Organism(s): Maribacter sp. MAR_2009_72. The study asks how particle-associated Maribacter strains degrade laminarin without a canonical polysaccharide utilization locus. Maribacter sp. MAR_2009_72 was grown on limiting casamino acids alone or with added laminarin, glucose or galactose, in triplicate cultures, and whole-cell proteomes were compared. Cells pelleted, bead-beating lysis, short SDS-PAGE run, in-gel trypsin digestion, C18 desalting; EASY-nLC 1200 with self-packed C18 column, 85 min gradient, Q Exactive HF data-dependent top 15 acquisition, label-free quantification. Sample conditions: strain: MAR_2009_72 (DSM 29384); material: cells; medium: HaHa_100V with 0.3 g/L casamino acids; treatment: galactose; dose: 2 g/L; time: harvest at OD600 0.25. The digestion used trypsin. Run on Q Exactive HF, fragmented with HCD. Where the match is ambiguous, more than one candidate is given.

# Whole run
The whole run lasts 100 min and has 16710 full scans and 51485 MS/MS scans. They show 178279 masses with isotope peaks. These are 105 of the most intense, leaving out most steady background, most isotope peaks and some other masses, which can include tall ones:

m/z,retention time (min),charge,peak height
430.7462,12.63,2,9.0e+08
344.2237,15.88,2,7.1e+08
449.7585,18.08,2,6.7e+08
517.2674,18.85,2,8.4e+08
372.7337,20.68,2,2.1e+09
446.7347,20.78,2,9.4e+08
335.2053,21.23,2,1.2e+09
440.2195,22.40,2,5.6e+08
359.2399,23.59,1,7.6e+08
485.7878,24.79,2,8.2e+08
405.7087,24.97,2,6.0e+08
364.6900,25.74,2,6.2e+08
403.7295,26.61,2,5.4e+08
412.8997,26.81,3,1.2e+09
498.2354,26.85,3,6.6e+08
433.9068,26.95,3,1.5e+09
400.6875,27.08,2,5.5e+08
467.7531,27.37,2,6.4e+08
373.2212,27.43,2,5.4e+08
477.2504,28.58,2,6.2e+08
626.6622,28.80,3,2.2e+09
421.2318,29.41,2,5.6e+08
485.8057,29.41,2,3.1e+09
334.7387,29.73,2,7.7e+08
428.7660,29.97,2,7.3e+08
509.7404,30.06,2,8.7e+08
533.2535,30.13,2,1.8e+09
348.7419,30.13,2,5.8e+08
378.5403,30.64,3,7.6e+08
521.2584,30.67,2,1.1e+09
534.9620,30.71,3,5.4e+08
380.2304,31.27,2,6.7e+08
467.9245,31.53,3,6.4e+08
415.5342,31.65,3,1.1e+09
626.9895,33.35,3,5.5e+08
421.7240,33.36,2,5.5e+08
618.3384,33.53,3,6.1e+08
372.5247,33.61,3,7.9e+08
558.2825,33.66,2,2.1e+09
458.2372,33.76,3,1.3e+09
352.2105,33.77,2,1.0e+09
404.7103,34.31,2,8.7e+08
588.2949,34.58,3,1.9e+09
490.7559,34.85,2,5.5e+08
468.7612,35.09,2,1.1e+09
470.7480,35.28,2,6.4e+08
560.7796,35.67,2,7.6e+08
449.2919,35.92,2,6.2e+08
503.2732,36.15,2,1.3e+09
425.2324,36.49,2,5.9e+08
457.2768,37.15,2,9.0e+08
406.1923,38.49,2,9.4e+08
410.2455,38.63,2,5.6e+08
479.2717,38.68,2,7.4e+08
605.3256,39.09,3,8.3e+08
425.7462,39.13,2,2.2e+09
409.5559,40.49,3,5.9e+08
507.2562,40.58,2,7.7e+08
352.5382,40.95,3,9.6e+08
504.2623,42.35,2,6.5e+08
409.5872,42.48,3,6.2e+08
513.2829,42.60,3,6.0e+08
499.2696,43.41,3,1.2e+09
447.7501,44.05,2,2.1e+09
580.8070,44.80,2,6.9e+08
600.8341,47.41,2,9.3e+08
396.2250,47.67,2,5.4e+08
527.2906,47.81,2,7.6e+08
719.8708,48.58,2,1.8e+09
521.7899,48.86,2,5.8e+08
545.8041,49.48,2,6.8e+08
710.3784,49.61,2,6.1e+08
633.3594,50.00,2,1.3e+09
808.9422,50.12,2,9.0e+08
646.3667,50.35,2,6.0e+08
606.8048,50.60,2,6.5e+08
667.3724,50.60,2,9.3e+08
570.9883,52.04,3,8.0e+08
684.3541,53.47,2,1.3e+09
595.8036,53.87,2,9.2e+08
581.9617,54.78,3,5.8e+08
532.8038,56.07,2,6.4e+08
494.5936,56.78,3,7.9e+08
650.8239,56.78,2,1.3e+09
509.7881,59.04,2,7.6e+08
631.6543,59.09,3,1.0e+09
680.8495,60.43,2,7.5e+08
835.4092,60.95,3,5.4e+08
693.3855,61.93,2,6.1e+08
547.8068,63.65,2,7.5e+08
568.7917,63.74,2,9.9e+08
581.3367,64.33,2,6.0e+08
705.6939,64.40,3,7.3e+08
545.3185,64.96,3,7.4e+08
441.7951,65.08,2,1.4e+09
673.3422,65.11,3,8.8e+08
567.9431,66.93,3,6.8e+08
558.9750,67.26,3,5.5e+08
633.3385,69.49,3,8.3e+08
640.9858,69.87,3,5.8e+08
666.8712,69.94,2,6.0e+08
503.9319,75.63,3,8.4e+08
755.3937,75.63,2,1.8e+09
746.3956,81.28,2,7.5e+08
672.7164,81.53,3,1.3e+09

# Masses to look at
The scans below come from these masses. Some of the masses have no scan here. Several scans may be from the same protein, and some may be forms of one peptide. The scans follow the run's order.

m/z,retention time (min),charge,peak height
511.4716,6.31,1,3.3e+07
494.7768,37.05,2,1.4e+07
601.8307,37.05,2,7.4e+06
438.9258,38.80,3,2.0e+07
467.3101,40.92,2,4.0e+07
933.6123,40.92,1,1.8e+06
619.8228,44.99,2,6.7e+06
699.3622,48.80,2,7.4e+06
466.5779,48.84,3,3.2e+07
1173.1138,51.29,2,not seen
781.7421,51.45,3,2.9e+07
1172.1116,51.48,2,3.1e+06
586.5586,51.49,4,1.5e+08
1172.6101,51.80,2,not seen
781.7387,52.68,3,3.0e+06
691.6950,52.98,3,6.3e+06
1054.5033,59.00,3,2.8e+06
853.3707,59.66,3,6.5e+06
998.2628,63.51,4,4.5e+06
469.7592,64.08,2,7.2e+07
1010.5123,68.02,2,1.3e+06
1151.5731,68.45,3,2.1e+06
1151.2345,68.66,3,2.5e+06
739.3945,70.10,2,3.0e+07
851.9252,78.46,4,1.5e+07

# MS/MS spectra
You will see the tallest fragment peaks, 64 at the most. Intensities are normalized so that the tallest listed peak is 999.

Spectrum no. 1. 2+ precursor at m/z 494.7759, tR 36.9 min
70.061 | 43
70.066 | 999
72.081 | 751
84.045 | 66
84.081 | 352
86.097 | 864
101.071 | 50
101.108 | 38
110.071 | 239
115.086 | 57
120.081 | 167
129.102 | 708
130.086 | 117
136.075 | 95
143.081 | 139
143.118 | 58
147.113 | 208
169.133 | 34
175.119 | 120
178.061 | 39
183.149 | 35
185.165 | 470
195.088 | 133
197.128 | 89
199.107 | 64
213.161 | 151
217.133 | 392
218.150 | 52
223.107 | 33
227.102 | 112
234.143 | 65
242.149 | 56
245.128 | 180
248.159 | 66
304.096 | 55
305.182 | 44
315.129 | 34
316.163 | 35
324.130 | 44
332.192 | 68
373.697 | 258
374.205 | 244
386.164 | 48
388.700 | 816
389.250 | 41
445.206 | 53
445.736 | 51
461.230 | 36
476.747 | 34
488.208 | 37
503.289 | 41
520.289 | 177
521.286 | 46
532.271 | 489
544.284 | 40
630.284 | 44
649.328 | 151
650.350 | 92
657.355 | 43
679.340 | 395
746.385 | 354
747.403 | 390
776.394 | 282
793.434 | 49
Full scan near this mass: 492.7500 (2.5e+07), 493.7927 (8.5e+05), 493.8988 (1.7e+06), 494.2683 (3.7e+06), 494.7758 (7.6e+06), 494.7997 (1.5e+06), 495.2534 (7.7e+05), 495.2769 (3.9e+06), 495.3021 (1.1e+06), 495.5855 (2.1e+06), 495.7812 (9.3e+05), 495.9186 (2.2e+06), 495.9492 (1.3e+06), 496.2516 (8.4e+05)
Assignments:
* 147.113 = y1 +K
* 218.150 = y2 +A
* 332.192 = y3 +N
* 461.230 = y4 +E
* 532.271 = y5 +A
* 679.340 = y6 +F
* 776.394 = y7 +P
* 388.700 = y7^2+
* 213.161 = b2 +LV
* 657.355 = b6
* 129.102 = y1-18
* 130.086 = y1-17
* 185.165 = a2
* 169.133 = int. VP-28
* 197.128 = int. VP
* 217.133 = int. PF-28
* 245.128 = int. PF
* 315.129 = int. AEN
* 316.163 = int. PFA
* 386.164 = int. AENA
* 445.206 = int. PFAE
* 630.284 = int. PFAENA
* 70.066 = imm P
* 72.081 = imm V
* 84.045 = imm E-18
* 84.081 = imm K-17
* 86.097 = imm L/I
* 101.108 = imm K
* 120.081 = imm F
Candidate peptides:
1) LVPFAENAK (99%)

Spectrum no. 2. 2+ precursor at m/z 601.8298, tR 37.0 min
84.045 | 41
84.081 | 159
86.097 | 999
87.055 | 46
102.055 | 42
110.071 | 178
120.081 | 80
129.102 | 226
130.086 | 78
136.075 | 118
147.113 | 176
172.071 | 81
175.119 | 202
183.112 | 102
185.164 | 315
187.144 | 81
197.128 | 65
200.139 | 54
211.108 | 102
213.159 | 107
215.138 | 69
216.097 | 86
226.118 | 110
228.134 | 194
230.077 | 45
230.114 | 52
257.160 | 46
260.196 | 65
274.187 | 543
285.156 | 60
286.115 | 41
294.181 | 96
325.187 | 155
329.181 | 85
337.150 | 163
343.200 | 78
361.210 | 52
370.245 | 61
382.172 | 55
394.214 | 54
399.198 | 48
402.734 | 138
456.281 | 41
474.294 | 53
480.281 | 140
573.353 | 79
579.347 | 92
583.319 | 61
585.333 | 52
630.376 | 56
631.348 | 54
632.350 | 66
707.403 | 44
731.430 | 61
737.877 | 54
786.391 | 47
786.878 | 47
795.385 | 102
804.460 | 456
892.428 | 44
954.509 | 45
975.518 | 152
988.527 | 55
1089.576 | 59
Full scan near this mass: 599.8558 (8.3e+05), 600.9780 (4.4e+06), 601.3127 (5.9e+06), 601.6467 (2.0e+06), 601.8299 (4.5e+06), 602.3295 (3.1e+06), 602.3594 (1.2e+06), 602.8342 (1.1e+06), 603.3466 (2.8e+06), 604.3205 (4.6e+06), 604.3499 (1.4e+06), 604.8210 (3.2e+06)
Assignments:
* 147.113 = y1 +K
* 294.181 = y2 +F
* 480.281 = y4 +SV
* 579.347 = y5 +V
* 707.403 = y6 +Q
* 804.460 = y7 +P
* 402.734 = y7^2+
* 975.518 = y9 +GN
* 1089.576 = y10 +N
* 228.134 = b2 +LN
* 285.156 = b3 +G
* 399.198 = b4 +N
* 129.102 = y1-18
* 130.086 = y1-17
* 211.108 = b2-17
* 382.172 = b4-17
* 200.139 = a2
* 257.160 = a3
* 172.071 = int. NG
* 226.118 = int. PQ
* 286.115 = int. NGN
* 325.187 = int. PQV
* 84.045 = imm Q-17
* 84.081 = imm K-17
* 86.097 = imm L/I
* 87.055 = imm N
* 120.081 = imm F
Candidate peptides:
1) LNGNPQVSVFK (99%)

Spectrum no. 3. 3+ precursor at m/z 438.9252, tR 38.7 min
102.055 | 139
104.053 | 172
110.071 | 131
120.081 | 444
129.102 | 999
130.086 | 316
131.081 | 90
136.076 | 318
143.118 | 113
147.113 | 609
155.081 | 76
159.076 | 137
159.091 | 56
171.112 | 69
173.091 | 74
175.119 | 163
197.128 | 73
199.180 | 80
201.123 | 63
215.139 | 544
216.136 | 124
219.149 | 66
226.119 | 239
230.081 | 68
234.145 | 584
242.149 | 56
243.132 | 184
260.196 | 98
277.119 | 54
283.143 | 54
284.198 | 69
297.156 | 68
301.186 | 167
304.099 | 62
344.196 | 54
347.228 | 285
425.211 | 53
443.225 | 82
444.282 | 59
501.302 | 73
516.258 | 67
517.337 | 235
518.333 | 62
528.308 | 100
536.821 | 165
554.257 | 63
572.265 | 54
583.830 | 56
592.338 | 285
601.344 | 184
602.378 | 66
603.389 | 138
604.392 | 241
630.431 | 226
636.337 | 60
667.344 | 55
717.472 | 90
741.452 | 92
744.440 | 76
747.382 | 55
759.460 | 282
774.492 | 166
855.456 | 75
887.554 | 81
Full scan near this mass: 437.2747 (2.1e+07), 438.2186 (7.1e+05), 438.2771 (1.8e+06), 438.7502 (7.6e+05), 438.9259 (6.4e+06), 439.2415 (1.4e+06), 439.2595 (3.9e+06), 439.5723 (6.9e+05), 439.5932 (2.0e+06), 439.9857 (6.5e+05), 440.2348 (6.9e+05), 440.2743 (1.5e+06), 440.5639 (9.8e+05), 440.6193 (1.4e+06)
Assignments:
* 147.113 = y1 +K
* 234.145 = y2 +S
* 347.228 = y3 +L
* 517.337 = y5 +GI
* 759.460 = y7 +EL
* 887.554 = y8 +K
* 444.282 = y8^2+
* 501.302 = y9^2+ +N
* 536.821 = y10^2+ +A
* 601.344 = y11^2+ +E
* 243.132 = b2 +IE
* 855.456 = b8
* 129.102 = y1-18
* 130.086 = y1-17
* 216.136 = y2-18
* 741.452 = y7-18
* 528.308 = y10-17^2+
* 592.338 = y11-18^2+
* 667.344 = b6-18
* 215.139 = a2
* 143.118 = int. LG-28
* 171.112 = int. LG
* 201.123 = int. LS
* 284.198 = int. LGI
* 443.225 = int. EANK
* 102.055 = imm E
Candidate peptides:
1) IEANKELGILSK (99%)

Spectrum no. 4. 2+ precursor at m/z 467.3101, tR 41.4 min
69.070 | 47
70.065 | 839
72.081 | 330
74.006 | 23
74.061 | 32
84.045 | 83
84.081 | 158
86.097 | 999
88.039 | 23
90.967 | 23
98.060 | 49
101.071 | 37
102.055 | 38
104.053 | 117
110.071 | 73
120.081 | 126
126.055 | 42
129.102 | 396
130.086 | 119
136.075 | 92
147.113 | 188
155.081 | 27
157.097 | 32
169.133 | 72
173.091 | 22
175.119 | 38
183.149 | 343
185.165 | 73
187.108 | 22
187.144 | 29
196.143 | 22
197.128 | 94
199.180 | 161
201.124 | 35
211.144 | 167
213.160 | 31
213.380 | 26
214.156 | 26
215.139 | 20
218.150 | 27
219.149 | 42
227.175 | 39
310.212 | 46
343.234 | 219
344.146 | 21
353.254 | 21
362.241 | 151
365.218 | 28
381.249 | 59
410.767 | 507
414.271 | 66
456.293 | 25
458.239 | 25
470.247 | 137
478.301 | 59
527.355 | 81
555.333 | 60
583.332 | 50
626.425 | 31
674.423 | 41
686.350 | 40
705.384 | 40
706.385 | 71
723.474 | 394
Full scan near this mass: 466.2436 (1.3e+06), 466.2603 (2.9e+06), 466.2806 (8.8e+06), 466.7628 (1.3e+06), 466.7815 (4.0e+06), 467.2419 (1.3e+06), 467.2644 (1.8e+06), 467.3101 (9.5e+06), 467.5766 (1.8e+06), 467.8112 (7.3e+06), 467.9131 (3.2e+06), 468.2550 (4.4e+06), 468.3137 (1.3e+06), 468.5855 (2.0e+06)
Assignments:
* 147.113 = y1 +K
* 343.234 = y3 +PV
* 414.271 = y4 +A
* 527.355 = y5 +L
* 626.425 = y6 +V
* 723.474 = y7 +P
* 362.241 = y7^2+
* 410.767 = y8^2+ +P
* 211.144 = b2 +LP
* 129.102 = y1-18
* 130.086 = y1-17
* 183.149 = a2
* 169.133 = int. PV-28
* 185.165 = int. VL-28
* 197.128 = int. PV
* 213.160 = int. VL
* 310.212 = int. PVL
* 381.249 = int. PVLA
* 478.301 = int. PPVLA
* 70.065 = imm P
* 72.081 = imm V
* 84.081 = imm K-17
* 86.097 = imm L/I
Candidate peptides:
1) LPPVLAPVK (99%)

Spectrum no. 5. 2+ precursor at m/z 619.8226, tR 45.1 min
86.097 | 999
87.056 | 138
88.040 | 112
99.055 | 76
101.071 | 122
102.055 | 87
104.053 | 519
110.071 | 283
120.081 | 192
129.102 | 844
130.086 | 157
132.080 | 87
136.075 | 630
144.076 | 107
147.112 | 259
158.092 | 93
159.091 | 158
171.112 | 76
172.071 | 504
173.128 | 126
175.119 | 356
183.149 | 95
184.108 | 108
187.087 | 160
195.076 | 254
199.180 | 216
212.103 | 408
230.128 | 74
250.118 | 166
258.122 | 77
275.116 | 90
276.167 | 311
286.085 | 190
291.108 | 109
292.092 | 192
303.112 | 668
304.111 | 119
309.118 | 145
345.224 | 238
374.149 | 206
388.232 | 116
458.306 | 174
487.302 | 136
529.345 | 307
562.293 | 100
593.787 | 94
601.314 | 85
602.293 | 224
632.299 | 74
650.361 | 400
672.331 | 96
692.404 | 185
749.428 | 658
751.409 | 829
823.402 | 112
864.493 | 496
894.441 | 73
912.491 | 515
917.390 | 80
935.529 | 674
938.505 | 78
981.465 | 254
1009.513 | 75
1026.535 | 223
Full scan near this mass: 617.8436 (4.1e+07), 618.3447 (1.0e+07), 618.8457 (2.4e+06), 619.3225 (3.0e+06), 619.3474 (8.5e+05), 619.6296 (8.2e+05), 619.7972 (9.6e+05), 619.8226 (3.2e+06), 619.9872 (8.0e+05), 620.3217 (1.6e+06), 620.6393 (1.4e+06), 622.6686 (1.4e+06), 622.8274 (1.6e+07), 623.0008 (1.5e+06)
Assignments:
* 175.119 = y1 +R
* 345.224 = y3 +GL
* 458.306 = y4 +I
* 529.345 = y5 +A
* 692.404 = y6 +Y
* 749.428 = y7 +G
* 912.491 = y8 +Y
* 1026.535 = y9 +N
* 562.293 = y10^2+ +P
* 212.103 = b2 +NP
* 158.092 = y1-17
* 1009.513 = y9-17
* 195.076 = b2-17
* 309.118 = b3-17
* 87.056 = a1
* 184.108 = a2
* 86.097 = imm L/I
* 136.075 = imm Y
Candidate peptides:
1) NPNYGYAIGLR isolated at M+1 (99%)

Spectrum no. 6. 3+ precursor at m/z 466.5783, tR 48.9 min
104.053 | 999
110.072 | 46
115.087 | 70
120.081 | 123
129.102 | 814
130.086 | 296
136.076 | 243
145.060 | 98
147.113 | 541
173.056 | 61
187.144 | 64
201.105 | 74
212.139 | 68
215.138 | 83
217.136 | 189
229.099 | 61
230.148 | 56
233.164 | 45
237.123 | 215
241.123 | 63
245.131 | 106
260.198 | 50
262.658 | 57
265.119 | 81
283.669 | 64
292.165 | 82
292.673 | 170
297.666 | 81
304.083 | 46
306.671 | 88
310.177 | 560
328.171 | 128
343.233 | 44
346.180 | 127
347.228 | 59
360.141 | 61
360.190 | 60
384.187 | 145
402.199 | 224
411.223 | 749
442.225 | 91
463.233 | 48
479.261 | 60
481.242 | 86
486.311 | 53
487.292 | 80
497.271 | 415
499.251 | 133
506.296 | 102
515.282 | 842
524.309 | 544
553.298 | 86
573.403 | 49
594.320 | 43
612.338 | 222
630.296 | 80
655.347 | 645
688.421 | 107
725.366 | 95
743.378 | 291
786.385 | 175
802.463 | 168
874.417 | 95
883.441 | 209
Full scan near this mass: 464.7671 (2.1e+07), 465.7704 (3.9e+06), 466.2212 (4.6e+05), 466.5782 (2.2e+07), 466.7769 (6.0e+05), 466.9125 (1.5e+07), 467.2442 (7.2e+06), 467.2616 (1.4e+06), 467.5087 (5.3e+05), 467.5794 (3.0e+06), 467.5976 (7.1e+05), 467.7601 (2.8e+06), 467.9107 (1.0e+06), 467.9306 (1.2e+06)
Assignments:
* 147.113 = y1 +K
* 310.177 = y2 +Y
* 411.223 = y3 +T
* 524.309 = y4 +I
* 262.658 = y4^2+
* 655.347 = y5 +M
* 786.385 = y6 +M
* 883.441 = y7 +P
* 442.225 = y7^2+
* 173.056 = b2 +DG
* 402.199 = b4 +TK
* 515.282 = b5 +I
* 612.338 = b6 +P
* 306.671 = b6^2+
* 743.378 = b7 +M
* 874.417 = b8 +M
* 129.102 = y1-18
* 130.086 = y1-17
* 292.165 = y2-18
* 506.296 = y4-18
* 384.187 = b4-18
* 497.271 = b5-18
* 594.320 = b6-18
* 297.666 = b6-18^2+
* 725.366 = b7-18
* 145.060 = a2
* 187.144 = int. IT-28
* 201.105 = int. PM-28
* 212.139 = int. TK-18
* 215.138 = int. IT
* 217.136 = int. MI-28
* 229.099 = int. PM
* 230.148 = int. TK
* 237.123 = int. TY-28
* 245.131 = int. MI
* 265.119 = int. TY
* 328.171 = int. MIT-18
* 343.233 = int. TKI
* 346.180 = int. MIT
* 360.141 = int. PMM
* 104.053 = imm M
* 136.076 = imm Y
Candidate peptides:
1) DGTKIPMMITYK (99%)

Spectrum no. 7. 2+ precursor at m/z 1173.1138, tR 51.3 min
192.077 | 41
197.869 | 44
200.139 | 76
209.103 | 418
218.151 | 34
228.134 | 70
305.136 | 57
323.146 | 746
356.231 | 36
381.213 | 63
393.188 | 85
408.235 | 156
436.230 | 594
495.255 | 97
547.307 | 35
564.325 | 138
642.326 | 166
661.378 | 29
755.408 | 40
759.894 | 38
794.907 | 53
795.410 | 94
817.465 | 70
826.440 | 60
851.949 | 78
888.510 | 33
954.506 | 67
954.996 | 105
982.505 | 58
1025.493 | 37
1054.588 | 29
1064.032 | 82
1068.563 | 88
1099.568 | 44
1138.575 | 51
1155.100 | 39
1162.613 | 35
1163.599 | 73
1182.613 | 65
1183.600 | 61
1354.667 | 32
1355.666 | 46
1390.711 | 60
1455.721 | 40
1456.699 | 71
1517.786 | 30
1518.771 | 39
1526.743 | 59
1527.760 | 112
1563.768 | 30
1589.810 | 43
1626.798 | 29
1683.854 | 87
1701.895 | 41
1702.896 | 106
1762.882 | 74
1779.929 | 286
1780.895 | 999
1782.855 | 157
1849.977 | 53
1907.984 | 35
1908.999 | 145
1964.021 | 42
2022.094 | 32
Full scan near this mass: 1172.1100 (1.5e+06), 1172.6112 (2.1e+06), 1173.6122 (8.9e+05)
Assignments:
* 218.151 = y2 +AK
* 381.213 = y3 +Y
* 495.255 = y4 +N
* 642.326 = y5 +F
* 755.408 = y6 +I
* 826.440 = y7 +A
* 1183.600 = y10 +EVQ(deam)
* 1355.666 = y12 +GD
* 1456.699 = y13 +T
* 1527.760 = y14 +A
* 1626.798 = y15 +V
* 1683.854 = y16 +G
* 1780.895 = y17 +P
* 1908.999 = y18 +K
* 954.996 = y18^2+
* 2022.094 = y19 +I
* 1068.563 = y20^2+ +N
* 209.103 = b2 +AH
* 323.146 = b3 +N
* 436.230 = b4 +I
* 564.325 = b5 +K
* 661.378 = b6 +P
* 817.465 = b8 +GV
* 888.510 = b9 +A
* 1518.771 = b15
* 759.894 = b15^2+
* 1589.810 = b16 +A
* 795.410 = b16^2+
* 1702.896 = b17 +I
* 851.949 = b17^2+
* 1849.977 = b18 +F
* 1964.021 = b19 +N
* 982.505 = b19^2+
* 1064.032 = b20^2+ +Y
* 1099.568 = b21^2+ +A
* 200.139 = y2-18
* 1762.882 = y17-18
* 305.136 = b3-18
* 547.307 = b5-17
* 408.235 = a4
* 1163.599 = p-18^2+
* 228.134 = int. NI
* 356.231 = int. NIK
Candidate peptides:
1) AHNIKPGVATGDEVQ(deam)AIFNYAK isolated at M+1 (90%)

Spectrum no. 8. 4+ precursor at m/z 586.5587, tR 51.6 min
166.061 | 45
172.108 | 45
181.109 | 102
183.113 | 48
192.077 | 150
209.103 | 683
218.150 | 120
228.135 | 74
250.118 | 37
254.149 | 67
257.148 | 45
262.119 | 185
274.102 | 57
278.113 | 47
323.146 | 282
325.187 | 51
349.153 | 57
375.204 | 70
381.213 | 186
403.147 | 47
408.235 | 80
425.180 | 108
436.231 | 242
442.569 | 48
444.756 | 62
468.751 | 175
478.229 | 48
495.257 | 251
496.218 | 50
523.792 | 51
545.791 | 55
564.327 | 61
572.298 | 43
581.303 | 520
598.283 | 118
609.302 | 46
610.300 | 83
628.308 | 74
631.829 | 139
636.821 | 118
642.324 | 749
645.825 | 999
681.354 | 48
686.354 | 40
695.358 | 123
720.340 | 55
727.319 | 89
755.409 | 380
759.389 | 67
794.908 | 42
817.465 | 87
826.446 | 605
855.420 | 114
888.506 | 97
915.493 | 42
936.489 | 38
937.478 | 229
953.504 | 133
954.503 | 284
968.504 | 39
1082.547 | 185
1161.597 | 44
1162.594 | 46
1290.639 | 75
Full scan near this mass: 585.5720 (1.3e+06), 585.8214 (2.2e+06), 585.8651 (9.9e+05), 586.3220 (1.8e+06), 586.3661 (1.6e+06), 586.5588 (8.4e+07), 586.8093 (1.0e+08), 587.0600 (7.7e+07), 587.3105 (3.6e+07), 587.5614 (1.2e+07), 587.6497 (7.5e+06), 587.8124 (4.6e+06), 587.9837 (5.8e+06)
Assignments:
* 218.150 = y2 +AK
* 381.213 = y3 +Y
* 495.257 = y4 +N
* 642.324 = y5 +F
* 755.409 = y6 +I
* 826.446 = y7 +A
* 954.503 = y8 +Q
* 209.103 = b2 +AH
* 323.146 = b3 +N
* 436.231 = b4 +I
* 564.327 = b5 +K
* 817.465 = b8 +PGV
* 888.506 = b9 +A
* 444.756 = b9^2+
* 523.792 = b11^2+ +TG
* 1161.597 = b12 +D
* 581.303 = b12^2+
* 1290.639 = b13 +E
* 645.825 = b13^2+
* 695.358 = b14^2+ +V
* 759.389 = b15^2+ +Q
* 794.908 = b16^2+ +A
* 478.229 = y4-17
* 937.478 = y8-17
* 572.298 = b12-18^2+
* 636.821 = b13-18^2+
* 686.354 = b14-18^2+
* 181.109 = a2
* 408.235 = a4
* 228.135 = int. NI
* 250.118 = int. NY-28
* 254.149 = int. PGV
* 262.119 = int. FN
* 274.102 = int. TGD
* 278.113 = int. NY
* 325.187 = int. PGVA
* 349.153 = int. NYA
* 375.204 = int. IFN
* 403.147 = int. TGDE
* 425.180 = int. FNY
* 496.218 = int. FNYA
* 1162.594 = b12 isotope
Candidate peptides:
1) AHNIKPGVATGDEVQAIFNYAK (99%)

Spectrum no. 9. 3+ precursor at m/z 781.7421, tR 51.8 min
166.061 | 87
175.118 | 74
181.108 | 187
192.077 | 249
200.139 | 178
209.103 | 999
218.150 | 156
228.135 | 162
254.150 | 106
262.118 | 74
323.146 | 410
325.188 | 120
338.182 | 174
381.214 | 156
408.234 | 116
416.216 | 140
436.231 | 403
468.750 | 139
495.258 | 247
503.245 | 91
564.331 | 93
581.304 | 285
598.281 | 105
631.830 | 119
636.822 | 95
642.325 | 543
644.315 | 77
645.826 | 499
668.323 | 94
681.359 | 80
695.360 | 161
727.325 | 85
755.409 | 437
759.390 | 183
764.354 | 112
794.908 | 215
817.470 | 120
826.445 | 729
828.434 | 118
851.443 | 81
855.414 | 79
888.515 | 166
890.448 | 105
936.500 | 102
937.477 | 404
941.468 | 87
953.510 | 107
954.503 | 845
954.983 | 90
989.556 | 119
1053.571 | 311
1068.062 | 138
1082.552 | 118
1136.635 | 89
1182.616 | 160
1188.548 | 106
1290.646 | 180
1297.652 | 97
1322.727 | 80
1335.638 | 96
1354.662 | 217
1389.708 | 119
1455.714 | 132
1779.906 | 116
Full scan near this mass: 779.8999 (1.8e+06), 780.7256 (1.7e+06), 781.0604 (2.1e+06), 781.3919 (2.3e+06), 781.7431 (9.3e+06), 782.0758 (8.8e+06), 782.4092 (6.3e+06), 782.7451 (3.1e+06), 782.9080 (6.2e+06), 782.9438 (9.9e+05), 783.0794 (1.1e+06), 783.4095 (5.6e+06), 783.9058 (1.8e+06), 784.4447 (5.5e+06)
Same neutral mass as scan 8, at another charge and at about the same time. Recurring here: that scan's b16^2+, y2, y3, y4, y5, y6, y7 and y8.
Assignments:
* 218.150 = y2 +AK
* 381.214 = y3 +Y
* 495.258 = y4 +N
* 642.325 = y5 +F
* 755.409 = y6 +I
* 826.445 = y7 +A
* 954.503 = y8 +Q
* 1053.571 = y9 +V
* 1182.616 = y10 +E
* 1297.652 = y11 +D
* 1354.662 = y12 +G
* 1455.714 = y13 +T
* 1779.906 = y17
* 890.448 = y17^2+
* 1068.062 = y20^2+ +NIK
* 209.103 = b2 +AH
* 323.146 = b3 +N
* 436.231 = b4 +I
* 564.331 = b5 +K
* 817.470 = b8 +PGV
* 989.556 = b10 +AT
* 581.304 = b12^2+ +GD
* 1290.646 = b13 +E
* 645.826 = b13^2+
* 1389.708 = b14 +V
* 695.360 = b14^2+
* 759.390 = b15^2+ +Q
* 794.908 = b16^2+ +A
* 851.443 = b17^2+ +I
* 200.139 = y2-18
* 937.477 = y8-17
* 636.822 = b13-18^2+
* 181.108 = a2
* 408.234 = a4
* 228.135 = int. NI
* 254.150 = int. PGV
* 262.118 = int. FN
* 325.188 = int. PGVA
Candidate peptides:
1) AHNIKPGVATGDEVQAIFNYAK (99%)

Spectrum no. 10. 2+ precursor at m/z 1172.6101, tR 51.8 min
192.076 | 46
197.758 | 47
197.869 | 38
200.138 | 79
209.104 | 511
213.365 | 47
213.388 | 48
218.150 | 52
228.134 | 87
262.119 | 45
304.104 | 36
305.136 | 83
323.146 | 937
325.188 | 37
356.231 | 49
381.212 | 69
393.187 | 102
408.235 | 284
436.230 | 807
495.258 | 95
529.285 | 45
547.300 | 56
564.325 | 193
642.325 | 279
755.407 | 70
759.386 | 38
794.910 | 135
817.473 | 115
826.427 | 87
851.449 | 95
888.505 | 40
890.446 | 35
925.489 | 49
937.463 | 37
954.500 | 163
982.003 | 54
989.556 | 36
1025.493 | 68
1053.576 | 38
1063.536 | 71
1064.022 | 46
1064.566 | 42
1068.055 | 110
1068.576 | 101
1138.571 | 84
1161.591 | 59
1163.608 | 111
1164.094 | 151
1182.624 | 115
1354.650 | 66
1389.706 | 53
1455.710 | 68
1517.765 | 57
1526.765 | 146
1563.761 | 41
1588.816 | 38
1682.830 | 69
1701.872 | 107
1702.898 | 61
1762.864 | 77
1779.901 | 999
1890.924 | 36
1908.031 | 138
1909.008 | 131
Assignments:
* 218.150 = y2 +AK
* 381.212 = y3 +Y
* 495.258 = y4 +N
* 642.325 = y5 +F
* 755.407 = y6 +I
* 954.500 = y8 +QA
* 1053.576 = y9 +V
* 1182.624 = y10 +E
* 1354.650 = y12 +GD
* 1455.710 = y13 +T
* 1526.765 = y14 +A
* 1682.830 = y16 +GV
* 1779.901 = y17 +P
* 890.446 = y17^2+
* 1068.055 = y20^2+ +NIK
* 209.104 = b2 +AH
* 323.146 = b3 +N
* 436.230 = b4 +I
* 564.325 = b5 +K
* 817.473 = b8 +PGV
* 888.505 = b9 +A
* 989.556 = b10 +T
* 1161.591 = b12 +GD
* 1389.706 = b14 +EV
* 1517.765 = b15 +Q
* 759.386 = b15^2+
* 1588.816 = b16 +A
* 794.910 = b16^2+
* 1701.872 = b17 +I
* 851.449 = b17^2+
* 982.003 = b19^2+ +FN
* 1063.536 = b20^2+ +Y
* 200.138 = y2-18
* 937.463 = y8-17
* 1762.864 = y17-17
* 1890.924 = y18-17
* 305.136 = b3-18
* 547.300 = b5-17
* 408.235 = a4
* 1163.608 = p-17^2+
* 228.134 = int. NI
* 262.119 = int. FN
* 325.188 = int. PGVA
* 356.231 = int. NIK
Candidate peptides:
1) AHNIKPGVATGDEVQAIFNYAK isolated at M+1 (99%)

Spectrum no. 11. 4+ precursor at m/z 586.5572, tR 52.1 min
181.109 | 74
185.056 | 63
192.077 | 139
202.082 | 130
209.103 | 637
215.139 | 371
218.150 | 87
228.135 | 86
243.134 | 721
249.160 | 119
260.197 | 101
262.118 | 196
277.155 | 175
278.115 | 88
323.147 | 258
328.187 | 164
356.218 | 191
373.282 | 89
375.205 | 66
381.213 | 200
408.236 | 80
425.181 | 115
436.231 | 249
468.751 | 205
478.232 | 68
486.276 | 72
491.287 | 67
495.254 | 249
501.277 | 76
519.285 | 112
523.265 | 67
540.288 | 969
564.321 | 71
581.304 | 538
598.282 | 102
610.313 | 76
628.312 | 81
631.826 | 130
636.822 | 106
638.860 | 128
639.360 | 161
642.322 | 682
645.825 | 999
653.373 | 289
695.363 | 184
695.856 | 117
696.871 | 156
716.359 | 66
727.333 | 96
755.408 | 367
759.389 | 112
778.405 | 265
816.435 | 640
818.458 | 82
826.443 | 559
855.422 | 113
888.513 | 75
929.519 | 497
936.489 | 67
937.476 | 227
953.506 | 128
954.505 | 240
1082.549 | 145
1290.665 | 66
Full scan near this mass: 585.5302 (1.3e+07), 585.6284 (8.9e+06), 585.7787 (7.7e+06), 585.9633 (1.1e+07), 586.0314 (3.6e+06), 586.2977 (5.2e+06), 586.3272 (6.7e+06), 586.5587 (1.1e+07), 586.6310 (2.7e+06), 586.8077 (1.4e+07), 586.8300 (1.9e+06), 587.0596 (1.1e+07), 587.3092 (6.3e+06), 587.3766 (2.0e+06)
The same neutral mass as scan 9, at another charge and at about the same time. Recurring here: that scan's b15^2+, y2, y3, y4, y5, y6, y7 and y8.
Assignments:
* 218.150 = y2 +AK
* 381.213 = y3 +Y
* 495.254 = y4 +N
* 642.322 = y5 +F
* 755.408 = y6 +I
* 826.443 = y7 +A
* 954.505 = y8 +Q
* 209.103 = b2 +AH
* 323.147 = b3 +N
* 436.231 = b4 +I
* 564.321 = b5 +K
* 888.513 = b9
* 581.304 = b12^2+ +TGD
* 645.825 = b13^2+ +E
* 695.363 = b14^2+ +V
* 759.389 = b15^2+ +Q
* 478.232 = y4-17
* 937.476 = y8-17
* 486.276 = b10-18^2+
* 636.822 = b13-18^2+
* 181.109 = a2
* 408.236 = a4
* 228.135 = int. NI
* 262.118 = int. FN
* 278.115 = int. NY
* 375.205 = int. IFN
* 425.181 = int. FNY
Candidate peptides:
1) AHNIKPGVATGDEVQAIFNYAK (99%)

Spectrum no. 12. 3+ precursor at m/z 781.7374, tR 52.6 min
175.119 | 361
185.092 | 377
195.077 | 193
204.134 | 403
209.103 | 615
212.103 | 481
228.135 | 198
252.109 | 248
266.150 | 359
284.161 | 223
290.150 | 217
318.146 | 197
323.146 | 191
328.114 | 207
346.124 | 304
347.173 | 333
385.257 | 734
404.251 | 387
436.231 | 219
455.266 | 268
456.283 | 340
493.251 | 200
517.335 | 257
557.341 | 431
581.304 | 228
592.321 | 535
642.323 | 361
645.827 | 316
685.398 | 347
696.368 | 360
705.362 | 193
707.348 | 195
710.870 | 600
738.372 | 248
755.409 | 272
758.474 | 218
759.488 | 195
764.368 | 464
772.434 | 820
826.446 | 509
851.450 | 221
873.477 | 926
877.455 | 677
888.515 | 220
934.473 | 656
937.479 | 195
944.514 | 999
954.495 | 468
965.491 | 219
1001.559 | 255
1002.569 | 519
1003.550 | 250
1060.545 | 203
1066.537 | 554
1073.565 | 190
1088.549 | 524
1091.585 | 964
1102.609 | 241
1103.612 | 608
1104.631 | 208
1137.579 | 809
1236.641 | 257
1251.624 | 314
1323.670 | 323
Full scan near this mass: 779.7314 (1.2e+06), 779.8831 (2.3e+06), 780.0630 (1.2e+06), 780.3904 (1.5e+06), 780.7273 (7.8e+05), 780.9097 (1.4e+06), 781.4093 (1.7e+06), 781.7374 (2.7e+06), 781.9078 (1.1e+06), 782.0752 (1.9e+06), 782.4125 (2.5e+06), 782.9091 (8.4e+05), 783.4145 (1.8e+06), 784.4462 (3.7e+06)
Same neutral mass as scan 11, in a different charge state. The peaks in common include that scan's b2, b3, b4, b12^2+, b13^2+, y5, y6 and y7.
Assignments:
* 642.323 = y5
* 755.409 = y6 +I
* 826.446 = y7 +A
* 209.103 = b2 +AH
* 323.146 = b3 +N
* 436.231 = b4 +I
* 581.304 = b12^2+
* 645.827 = b13^2+ +E
* 851.450 = b17^2+
* 937.479 = y8-17
Candidate peptides:
1) AHNIKPGVATGDEVQAIFNYAK (90%)

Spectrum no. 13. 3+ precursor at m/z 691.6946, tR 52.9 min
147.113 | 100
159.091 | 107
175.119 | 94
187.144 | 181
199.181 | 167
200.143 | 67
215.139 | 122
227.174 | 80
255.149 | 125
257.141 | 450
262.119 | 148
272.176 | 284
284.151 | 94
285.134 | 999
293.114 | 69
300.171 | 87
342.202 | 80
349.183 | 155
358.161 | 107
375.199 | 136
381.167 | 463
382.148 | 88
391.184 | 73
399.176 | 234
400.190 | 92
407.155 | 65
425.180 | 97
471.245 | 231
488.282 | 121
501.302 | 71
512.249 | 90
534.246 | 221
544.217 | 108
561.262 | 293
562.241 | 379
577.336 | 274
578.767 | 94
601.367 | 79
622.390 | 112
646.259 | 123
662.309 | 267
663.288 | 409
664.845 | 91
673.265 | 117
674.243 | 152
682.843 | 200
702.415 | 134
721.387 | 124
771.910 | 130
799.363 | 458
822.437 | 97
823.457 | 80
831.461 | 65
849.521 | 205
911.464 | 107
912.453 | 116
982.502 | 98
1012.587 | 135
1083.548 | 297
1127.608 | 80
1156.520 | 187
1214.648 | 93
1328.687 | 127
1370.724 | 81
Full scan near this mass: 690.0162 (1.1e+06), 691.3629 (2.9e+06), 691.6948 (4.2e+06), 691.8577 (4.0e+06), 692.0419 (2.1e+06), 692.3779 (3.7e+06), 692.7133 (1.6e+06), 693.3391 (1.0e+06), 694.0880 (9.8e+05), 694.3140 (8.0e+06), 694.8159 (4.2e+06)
Assignments:
* 147.113 = y1 +K
* 622.390 = y5
* 849.521 = y8 +GGI
* 1012.587 = y9 +Y
* 1127.608 = y10 +D
* 1214.648 = y11 +S
* 1328.687 = y12 +N
* 664.845 = y12^2+
* 721.387 = y13^2+ +I
* 771.910 = y14^2+ +T
* 512.249 = b6-18
Candidate peptides:
1) GSGNTITINSDYGGISFIKK isolated at M+1 (90%)

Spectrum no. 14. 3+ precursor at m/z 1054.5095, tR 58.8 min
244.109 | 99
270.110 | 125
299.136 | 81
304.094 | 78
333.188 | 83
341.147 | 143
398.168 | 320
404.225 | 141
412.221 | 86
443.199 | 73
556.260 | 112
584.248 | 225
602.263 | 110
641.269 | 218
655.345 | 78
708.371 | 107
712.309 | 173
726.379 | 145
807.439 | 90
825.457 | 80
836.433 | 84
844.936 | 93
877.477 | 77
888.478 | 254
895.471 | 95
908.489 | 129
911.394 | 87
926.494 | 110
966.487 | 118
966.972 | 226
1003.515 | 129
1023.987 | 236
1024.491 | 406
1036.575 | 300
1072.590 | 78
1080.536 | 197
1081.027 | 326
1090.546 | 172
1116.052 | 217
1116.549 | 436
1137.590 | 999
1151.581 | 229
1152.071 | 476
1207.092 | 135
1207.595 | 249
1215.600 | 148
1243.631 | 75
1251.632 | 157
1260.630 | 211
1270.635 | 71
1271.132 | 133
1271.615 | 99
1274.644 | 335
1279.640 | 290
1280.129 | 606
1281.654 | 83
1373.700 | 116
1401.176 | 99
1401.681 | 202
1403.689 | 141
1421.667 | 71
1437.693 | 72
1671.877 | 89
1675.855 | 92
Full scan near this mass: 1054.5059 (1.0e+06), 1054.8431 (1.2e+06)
Assignments: no assignments
Candidate peptides: no confident match

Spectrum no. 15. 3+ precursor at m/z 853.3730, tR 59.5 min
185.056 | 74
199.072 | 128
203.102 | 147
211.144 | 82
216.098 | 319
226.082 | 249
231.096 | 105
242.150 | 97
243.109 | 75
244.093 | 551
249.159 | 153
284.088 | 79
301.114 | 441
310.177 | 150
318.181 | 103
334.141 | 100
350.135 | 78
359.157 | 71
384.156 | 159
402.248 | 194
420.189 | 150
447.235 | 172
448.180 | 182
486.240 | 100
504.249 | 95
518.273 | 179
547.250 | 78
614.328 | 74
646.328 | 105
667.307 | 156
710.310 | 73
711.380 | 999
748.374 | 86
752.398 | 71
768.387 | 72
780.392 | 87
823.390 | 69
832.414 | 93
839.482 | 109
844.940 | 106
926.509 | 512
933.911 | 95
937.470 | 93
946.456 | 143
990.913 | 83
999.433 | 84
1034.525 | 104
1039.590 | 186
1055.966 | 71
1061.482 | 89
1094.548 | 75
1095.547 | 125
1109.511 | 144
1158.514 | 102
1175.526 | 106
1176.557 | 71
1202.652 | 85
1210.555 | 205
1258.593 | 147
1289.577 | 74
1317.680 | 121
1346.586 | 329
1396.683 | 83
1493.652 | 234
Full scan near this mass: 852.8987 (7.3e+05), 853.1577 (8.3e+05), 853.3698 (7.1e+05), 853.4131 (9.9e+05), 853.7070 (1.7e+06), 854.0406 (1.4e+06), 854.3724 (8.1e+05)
Assignments:
* 310.177 = y2 +YK
* 447.235 = y3 +H
* 518.273 = y4 +A
* 646.328 = y5 +Q
* 832.414 = y6 +W
* 946.456 = y7 +N
* 1061.482 = y8 +D
* 1175.526 = y9 +N
* 1289.577 = y10 +N
* 1346.586 = y11 +G
* 1493.652 = y12 +F
* 933.911 = y15^2+ +MNQ
* 999.433 = y16^2+ +M
* 1055.966 = y17^2+ +I
* 244.093 = b2 +NE
* 301.114 = b3 +G
* 448.180 = b4 +F
* 1158.514 = y9-17
* 990.913 = y16-17^2+
* 226.082 = b2-18
* 284.088 = b3-17
* 216.098 = a2
* 420.189 = a4
* 243.109 = int. NQ
* 318.181 = int. GFI
* 334.141 = int. EGF
Candidate peptides:
1) NEGFIMMNQFGNNDNWQAHYK (99%)
Looks chimeric with: LGAFDYISKPPDLNR, 2+, precursor 853.45. Ions: b3 242.150, y3 402.248, b5 504.249, y5 614.328, b6 667.307, y6 711.380, b7 780.392, y8 926.509, y9 1039.590, y10 1202.652, y11 1317.680

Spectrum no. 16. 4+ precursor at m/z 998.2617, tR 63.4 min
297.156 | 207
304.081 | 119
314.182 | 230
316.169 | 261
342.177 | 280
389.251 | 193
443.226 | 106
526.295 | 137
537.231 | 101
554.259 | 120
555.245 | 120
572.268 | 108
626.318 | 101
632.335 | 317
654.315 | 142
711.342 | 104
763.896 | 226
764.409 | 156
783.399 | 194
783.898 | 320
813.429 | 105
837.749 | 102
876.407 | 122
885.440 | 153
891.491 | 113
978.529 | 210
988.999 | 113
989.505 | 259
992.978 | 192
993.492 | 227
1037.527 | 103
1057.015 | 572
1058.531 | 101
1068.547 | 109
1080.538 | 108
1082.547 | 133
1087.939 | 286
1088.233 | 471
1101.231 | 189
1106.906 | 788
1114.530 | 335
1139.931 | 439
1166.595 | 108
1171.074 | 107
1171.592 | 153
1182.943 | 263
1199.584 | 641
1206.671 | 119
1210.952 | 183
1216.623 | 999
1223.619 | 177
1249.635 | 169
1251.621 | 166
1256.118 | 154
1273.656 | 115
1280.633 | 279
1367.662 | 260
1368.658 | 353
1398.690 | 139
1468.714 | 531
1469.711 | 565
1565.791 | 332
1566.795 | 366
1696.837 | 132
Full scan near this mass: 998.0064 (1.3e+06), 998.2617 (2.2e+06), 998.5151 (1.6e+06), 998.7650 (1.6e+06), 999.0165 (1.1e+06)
Assignments:
* 632.335 = y5
* 876.407 = y7 +ED
* 1251.621 = y10 +YVL
* 626.318 = y10^2+
* 1398.690 = y11 +F
* 763.896 = y12^2+ +K
* 885.440 = y15^2+ +AGD
* 992.978 = y17^2+ +SQ
* 1057.015 = y19^2+ +GA
* 1114.530 = y20^2+ +D
* 1171.074 = y21^2+ +L
* 1199.584 = y22^2+ +G
* 1256.118 = y23^2+ +L
* 837.749 = y23^3+
* 1106.906 = y31^3+
* 1139.931 = y32^3+ +V
* 1182.943 = y33^3+ +E
* 1216.623 = y34^3+ +T
* 1249.635 = y35^3+ +V
* 342.177 = b4
* 443.226 = b5 +T
* 572.268 = b6 +E
* 1068.547 = b11
* 554.259 = b6-18
* 555.245 = b6-17
* 654.315 = b7-17
* 1223.619 = b26-17^2+
* 314.182 = a4
Candidate peptides:
1) GNAVTEVGPSRPISILGLDGASQAGDKFYVLEDEREAK isolated at M+1 (99%)

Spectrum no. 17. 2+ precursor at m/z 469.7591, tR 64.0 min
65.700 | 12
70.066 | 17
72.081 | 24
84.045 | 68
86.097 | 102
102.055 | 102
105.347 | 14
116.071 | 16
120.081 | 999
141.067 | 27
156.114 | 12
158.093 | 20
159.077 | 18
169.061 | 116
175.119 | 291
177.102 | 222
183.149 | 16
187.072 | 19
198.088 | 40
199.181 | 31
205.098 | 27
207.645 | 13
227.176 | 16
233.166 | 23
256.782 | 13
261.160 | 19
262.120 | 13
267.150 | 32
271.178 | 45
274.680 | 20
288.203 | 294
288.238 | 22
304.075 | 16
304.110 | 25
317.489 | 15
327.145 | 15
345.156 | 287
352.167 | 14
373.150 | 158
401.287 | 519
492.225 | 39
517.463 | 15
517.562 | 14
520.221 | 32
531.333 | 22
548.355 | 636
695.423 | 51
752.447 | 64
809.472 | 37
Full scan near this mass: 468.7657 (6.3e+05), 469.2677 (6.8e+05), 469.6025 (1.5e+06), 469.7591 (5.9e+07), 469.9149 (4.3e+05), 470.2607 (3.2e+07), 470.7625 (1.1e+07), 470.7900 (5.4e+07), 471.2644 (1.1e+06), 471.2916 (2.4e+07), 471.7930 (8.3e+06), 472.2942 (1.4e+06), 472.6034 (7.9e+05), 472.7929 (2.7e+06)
Assignments:
* 175.119 = y1 +R
* 288.203 = y2 +I
* 548.355 = y4 +LF
* 274.680 = y4^2+
* 695.423 = y5 +F
* 158.093 = y1-17
* 271.178 = y2-17
* 531.333 = y4-17
* 373.150 = b3-18
* 233.166 = int. FL-28
* 261.160 = int. FL
* 84.045 = imm E-18
* 86.097 = imm L/I
* 102.055 = imm E
* 120.081 = imm F
Candidate peptides:
1) NEFLFIR (45%)
Source protein: Gliding motility-associated C-terminal domain-containing protein (SAMN05192545_0520, A0ABY0U2N8, Maribacter dokdonensis), if the peptide is right

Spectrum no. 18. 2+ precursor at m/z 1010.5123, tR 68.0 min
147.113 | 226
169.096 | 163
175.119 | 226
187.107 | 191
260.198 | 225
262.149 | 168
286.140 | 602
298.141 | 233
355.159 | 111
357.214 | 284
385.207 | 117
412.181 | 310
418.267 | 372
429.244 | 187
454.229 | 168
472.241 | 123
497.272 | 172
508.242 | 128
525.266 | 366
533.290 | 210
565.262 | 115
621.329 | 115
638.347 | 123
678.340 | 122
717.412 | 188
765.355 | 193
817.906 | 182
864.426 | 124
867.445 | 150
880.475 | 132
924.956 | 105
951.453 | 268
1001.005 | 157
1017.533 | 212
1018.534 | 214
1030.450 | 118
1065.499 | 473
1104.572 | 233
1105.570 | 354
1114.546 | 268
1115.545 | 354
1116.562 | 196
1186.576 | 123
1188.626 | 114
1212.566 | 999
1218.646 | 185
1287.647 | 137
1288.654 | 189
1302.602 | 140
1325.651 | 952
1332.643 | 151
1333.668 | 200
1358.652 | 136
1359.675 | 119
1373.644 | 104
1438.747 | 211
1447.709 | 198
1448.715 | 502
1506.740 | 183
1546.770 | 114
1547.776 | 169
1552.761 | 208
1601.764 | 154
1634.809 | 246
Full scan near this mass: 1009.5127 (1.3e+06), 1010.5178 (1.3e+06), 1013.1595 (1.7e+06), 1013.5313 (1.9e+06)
Assignments:
* 175.119 = y1 +R
* 765.355 = y6
* 864.426 = y7 +V
* 951.453 = y8 +S
* 1065.499 = y9 +N
* 1212.566 = y10 +F
* 1325.651 = y11 +I
* 1438.747 = y12 +I
* 1552.761 = y13 +N
* 565.262 = b6-17
* 678.340 = b7-17
* 298.141 = int. PAE
* 412.181 = int. PAEN
* 525.266 = int. PAENI
* 638.347 = int. PAENII
Candidate peptides:
1) GIPAENIIFNSVQTTEMR (99%)
Looks chimeric with: LGDVSVDDLSHYAIDGTIK, 2+, precursor 1009.51. Ions: y1 147.113, y2 260.198, b3 286.140, b4 385.207, y4 418.267, b5 472.241, y5 533.290, y7 717.412, y8 880.475, y9 1017.533, y10 1104.572, y13 1447.709, y14 1546.770

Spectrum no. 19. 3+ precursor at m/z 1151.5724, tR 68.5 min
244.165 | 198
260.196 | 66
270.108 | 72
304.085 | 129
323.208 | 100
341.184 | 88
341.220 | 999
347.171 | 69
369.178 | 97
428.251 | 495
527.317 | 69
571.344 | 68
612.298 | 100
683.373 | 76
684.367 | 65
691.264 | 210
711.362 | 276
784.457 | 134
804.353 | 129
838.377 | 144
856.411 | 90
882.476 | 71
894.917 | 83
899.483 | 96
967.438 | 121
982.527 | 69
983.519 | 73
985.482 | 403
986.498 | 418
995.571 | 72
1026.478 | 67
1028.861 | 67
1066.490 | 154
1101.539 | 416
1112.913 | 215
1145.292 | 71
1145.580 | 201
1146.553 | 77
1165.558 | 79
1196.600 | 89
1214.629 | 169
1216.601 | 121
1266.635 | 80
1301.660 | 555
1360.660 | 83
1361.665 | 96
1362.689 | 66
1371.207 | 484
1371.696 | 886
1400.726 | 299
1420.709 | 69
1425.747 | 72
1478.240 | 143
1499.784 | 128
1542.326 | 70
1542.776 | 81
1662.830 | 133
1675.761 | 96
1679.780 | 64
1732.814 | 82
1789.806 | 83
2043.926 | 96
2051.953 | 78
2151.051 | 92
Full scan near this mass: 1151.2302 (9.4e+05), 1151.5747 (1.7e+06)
Assignments:
* 244.165 = y2 +PK
* 341.220 = y3 +P
* 428.251 = y4 +S
* 527.317 = y5 +V
* 784.457 = y8 +GTV
* 899.483 = y9 +D
* 1101.539 = y11 +DS
* 1214.629 = y12 +L
* 1301.660 = y13 +S
* 1400.726 = y14 +V
* 1499.784 = y15 +V
* 985.482 = b8
* 1675.761 = b16
* 838.377 = b16^2+
* 894.917 = b17^2+ +I
* 323.208 = y3-18
* 967.438 = b18-18^2+
Candidate peptides:
1) KLYFTSNMPGGYGGSDIYVVSLDSDGTVVSPPK isolated at M+2 (99%)

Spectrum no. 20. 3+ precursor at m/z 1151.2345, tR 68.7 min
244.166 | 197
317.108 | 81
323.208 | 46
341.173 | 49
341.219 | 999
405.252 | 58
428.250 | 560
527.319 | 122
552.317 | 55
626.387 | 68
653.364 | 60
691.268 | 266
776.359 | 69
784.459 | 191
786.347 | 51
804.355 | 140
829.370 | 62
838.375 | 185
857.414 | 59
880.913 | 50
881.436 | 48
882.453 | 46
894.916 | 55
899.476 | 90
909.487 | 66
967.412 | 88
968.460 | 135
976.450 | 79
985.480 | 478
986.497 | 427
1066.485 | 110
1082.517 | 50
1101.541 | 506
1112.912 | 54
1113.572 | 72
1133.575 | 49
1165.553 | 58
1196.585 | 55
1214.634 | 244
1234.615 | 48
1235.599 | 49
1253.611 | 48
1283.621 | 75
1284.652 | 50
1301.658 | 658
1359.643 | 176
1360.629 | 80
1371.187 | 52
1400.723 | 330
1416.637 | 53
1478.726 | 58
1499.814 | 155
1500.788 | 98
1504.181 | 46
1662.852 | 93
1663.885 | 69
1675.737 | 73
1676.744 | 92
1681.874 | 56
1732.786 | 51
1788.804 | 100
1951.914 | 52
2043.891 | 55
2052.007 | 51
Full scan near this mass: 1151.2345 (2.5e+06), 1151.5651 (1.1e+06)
Assignments:
* 244.166 = y2 +PK
* 341.219 = y3 +P
* 428.250 = y4 +S
* 527.319 = y5 +V
* 626.387 = y6 +V
* 784.459 = y8 +GT
* 899.476 = y9 +D
* 1101.541 = y11 +DS
* 1214.634 = y12 +L
* 1301.658 = y13 +S
* 1400.723 = y14 +V
* 1499.814 = y15 +V
* 1662.852 = y16 +Y
* 405.252 = b3 +KLY
* 552.317 = b4 +F
* 653.364 = b5 +T
* 985.480 = b8 +SNM
* 1196.585 = b11 +PGG
* 1359.643 = b12 +Y
* 1675.737 = b16
* 838.375 = b16^2+
* 1788.804 = b17 +I
* 894.916 = b17^2+
* 1951.914 = b18 +Y
* 976.450 = b18^2+
* 323.208 = y3-18
* 882.453 = y9-17
* 968.460 = b8-17
* 829.370 = b16-18^2+
* 317.108 = int. GGSD
* 1676.744 = b16 isotope
Candidate peptides:
1) KLYFTSNMPGGYGGSDIYVVSLDSDGTVVSPPK isolated at M+1 (99%)

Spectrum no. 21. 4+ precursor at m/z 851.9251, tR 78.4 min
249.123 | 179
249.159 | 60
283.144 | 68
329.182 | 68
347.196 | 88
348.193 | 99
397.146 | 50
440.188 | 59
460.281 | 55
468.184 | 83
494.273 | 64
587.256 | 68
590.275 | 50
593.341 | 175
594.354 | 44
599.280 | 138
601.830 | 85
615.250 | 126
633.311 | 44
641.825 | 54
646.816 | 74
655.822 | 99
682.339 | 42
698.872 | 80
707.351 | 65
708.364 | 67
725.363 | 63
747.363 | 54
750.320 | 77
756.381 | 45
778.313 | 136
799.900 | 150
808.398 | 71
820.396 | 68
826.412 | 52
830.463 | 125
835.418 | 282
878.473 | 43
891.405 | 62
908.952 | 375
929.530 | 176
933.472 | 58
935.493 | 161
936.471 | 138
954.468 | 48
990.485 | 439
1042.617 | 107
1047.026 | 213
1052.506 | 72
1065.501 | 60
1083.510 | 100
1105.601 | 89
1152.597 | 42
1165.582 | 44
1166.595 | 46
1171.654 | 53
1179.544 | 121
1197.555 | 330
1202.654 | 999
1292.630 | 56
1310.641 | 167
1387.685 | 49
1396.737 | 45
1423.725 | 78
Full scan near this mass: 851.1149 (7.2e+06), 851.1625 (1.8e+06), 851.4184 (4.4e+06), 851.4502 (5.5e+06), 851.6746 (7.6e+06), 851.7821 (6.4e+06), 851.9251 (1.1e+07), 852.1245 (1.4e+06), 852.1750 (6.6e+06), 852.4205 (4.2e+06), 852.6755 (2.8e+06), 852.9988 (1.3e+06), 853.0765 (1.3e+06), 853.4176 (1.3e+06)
Assignments:
* 494.273 = y4
* 593.341 = y5 +V
* 708.364 = y6 +D
* 878.473 = y8 +GL
* 935.493 = y9 +G
* 1105.601 = y11 +GL
* 1202.654 = y12 +P
* 601.830 = y12^2+
* 1396.737 = y14 +GH
* 698.872 = y14^2+
* 756.381 = y15^2+ +D
* 799.900 = y16^2+ +S
* 835.418 = y17^2+ +A
* 908.952 = y18^2+ +F
* 990.485 = y19^2+ +Y
* 1047.026 = y20^2+ +L
* 725.363 = b6
* 826.412 = b7 +T
* 954.468 = b8 +Q
* 1083.510 = b9 +E
* 1197.555 = b10 +N
* 599.280 = b10^2+
* 1310.641 = b11 +I
* 655.822 = b11^2+
* 1423.725 = b12 +L
* 1387.685 = y26-17^2+
* 707.351 = b6-18
* 808.398 = b7-18
* 1065.501 = b9-18
* 1179.544 = b10-18
* 590.275 = b10-18^2+
* 1292.630 = b11-18
* 646.816 = b11-18^2+
* 249.123 = int. TF
* 397.146 = int. SDGH
Candidate peptides:
1) ETFPHITQENILYFASDGHPGLGGLDVFATR isolated at M+2 (99%)

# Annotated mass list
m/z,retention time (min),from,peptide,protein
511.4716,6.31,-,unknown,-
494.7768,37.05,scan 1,LVPFAENAK,-
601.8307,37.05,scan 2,LNGNPQVSVFK,-
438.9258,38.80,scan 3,IEANKELGILSK,-
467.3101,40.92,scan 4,LPPVLAPVK,-
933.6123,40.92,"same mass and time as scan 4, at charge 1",LPPVLAPVK,-
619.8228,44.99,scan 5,NPNYGYAIGLR isolated at M+1,-
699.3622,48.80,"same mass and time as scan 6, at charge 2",DGTKIPMMITYK,-
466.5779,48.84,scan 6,DGTKIPMMITYK,-
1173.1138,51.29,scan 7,AHNIKPGVATGDEVQ(deam)AIFNYAK isolated at M+1,-
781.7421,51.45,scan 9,AHNIKPGVATGDEVQAIFNYAK,-
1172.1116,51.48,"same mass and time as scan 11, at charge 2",AHNIKPGVATGDEVQAIFNYAK,-
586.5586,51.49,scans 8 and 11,AHNIKPGVATGDEVQAIFNYAK,-
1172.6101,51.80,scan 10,AHNIKPGVATGDEVQAIFNYAK isolated at M+1,-
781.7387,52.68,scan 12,AHNIKPGVATGDEVQAIFNYAK,-
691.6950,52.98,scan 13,GSGNTITINSDYGGISFIKK isolated at M+1,-
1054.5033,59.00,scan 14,unknown,-
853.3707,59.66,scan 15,NEGFIMMNQFGNNDNWQAHYK,-
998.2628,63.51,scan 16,GNAVTEVGPSRPISILGLDGASQAGDKFYVLEDEREAK isolated at M+1,-
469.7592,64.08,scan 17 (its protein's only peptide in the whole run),NEFLFIR (only a guess),"Gliding motility-associated C-terminal domain-containing protein (A0ABY0U2N8), if the peptide is right (rests on one peptide)"
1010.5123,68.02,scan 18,GIPAENIIFNSVQTTEMR,-
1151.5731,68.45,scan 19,KLYFTSNMPGGYGGSDIYVVSLDSDGTVVSPPK isolated at M+2,-
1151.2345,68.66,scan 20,KLYFTSNMPGGYGGSDIYVVSLDSDGTVVSPPK isolated at M+1,-
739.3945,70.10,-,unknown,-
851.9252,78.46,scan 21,ETFPHITQENILYFASDGHPGLGGLDVFATR isolated at M+2,-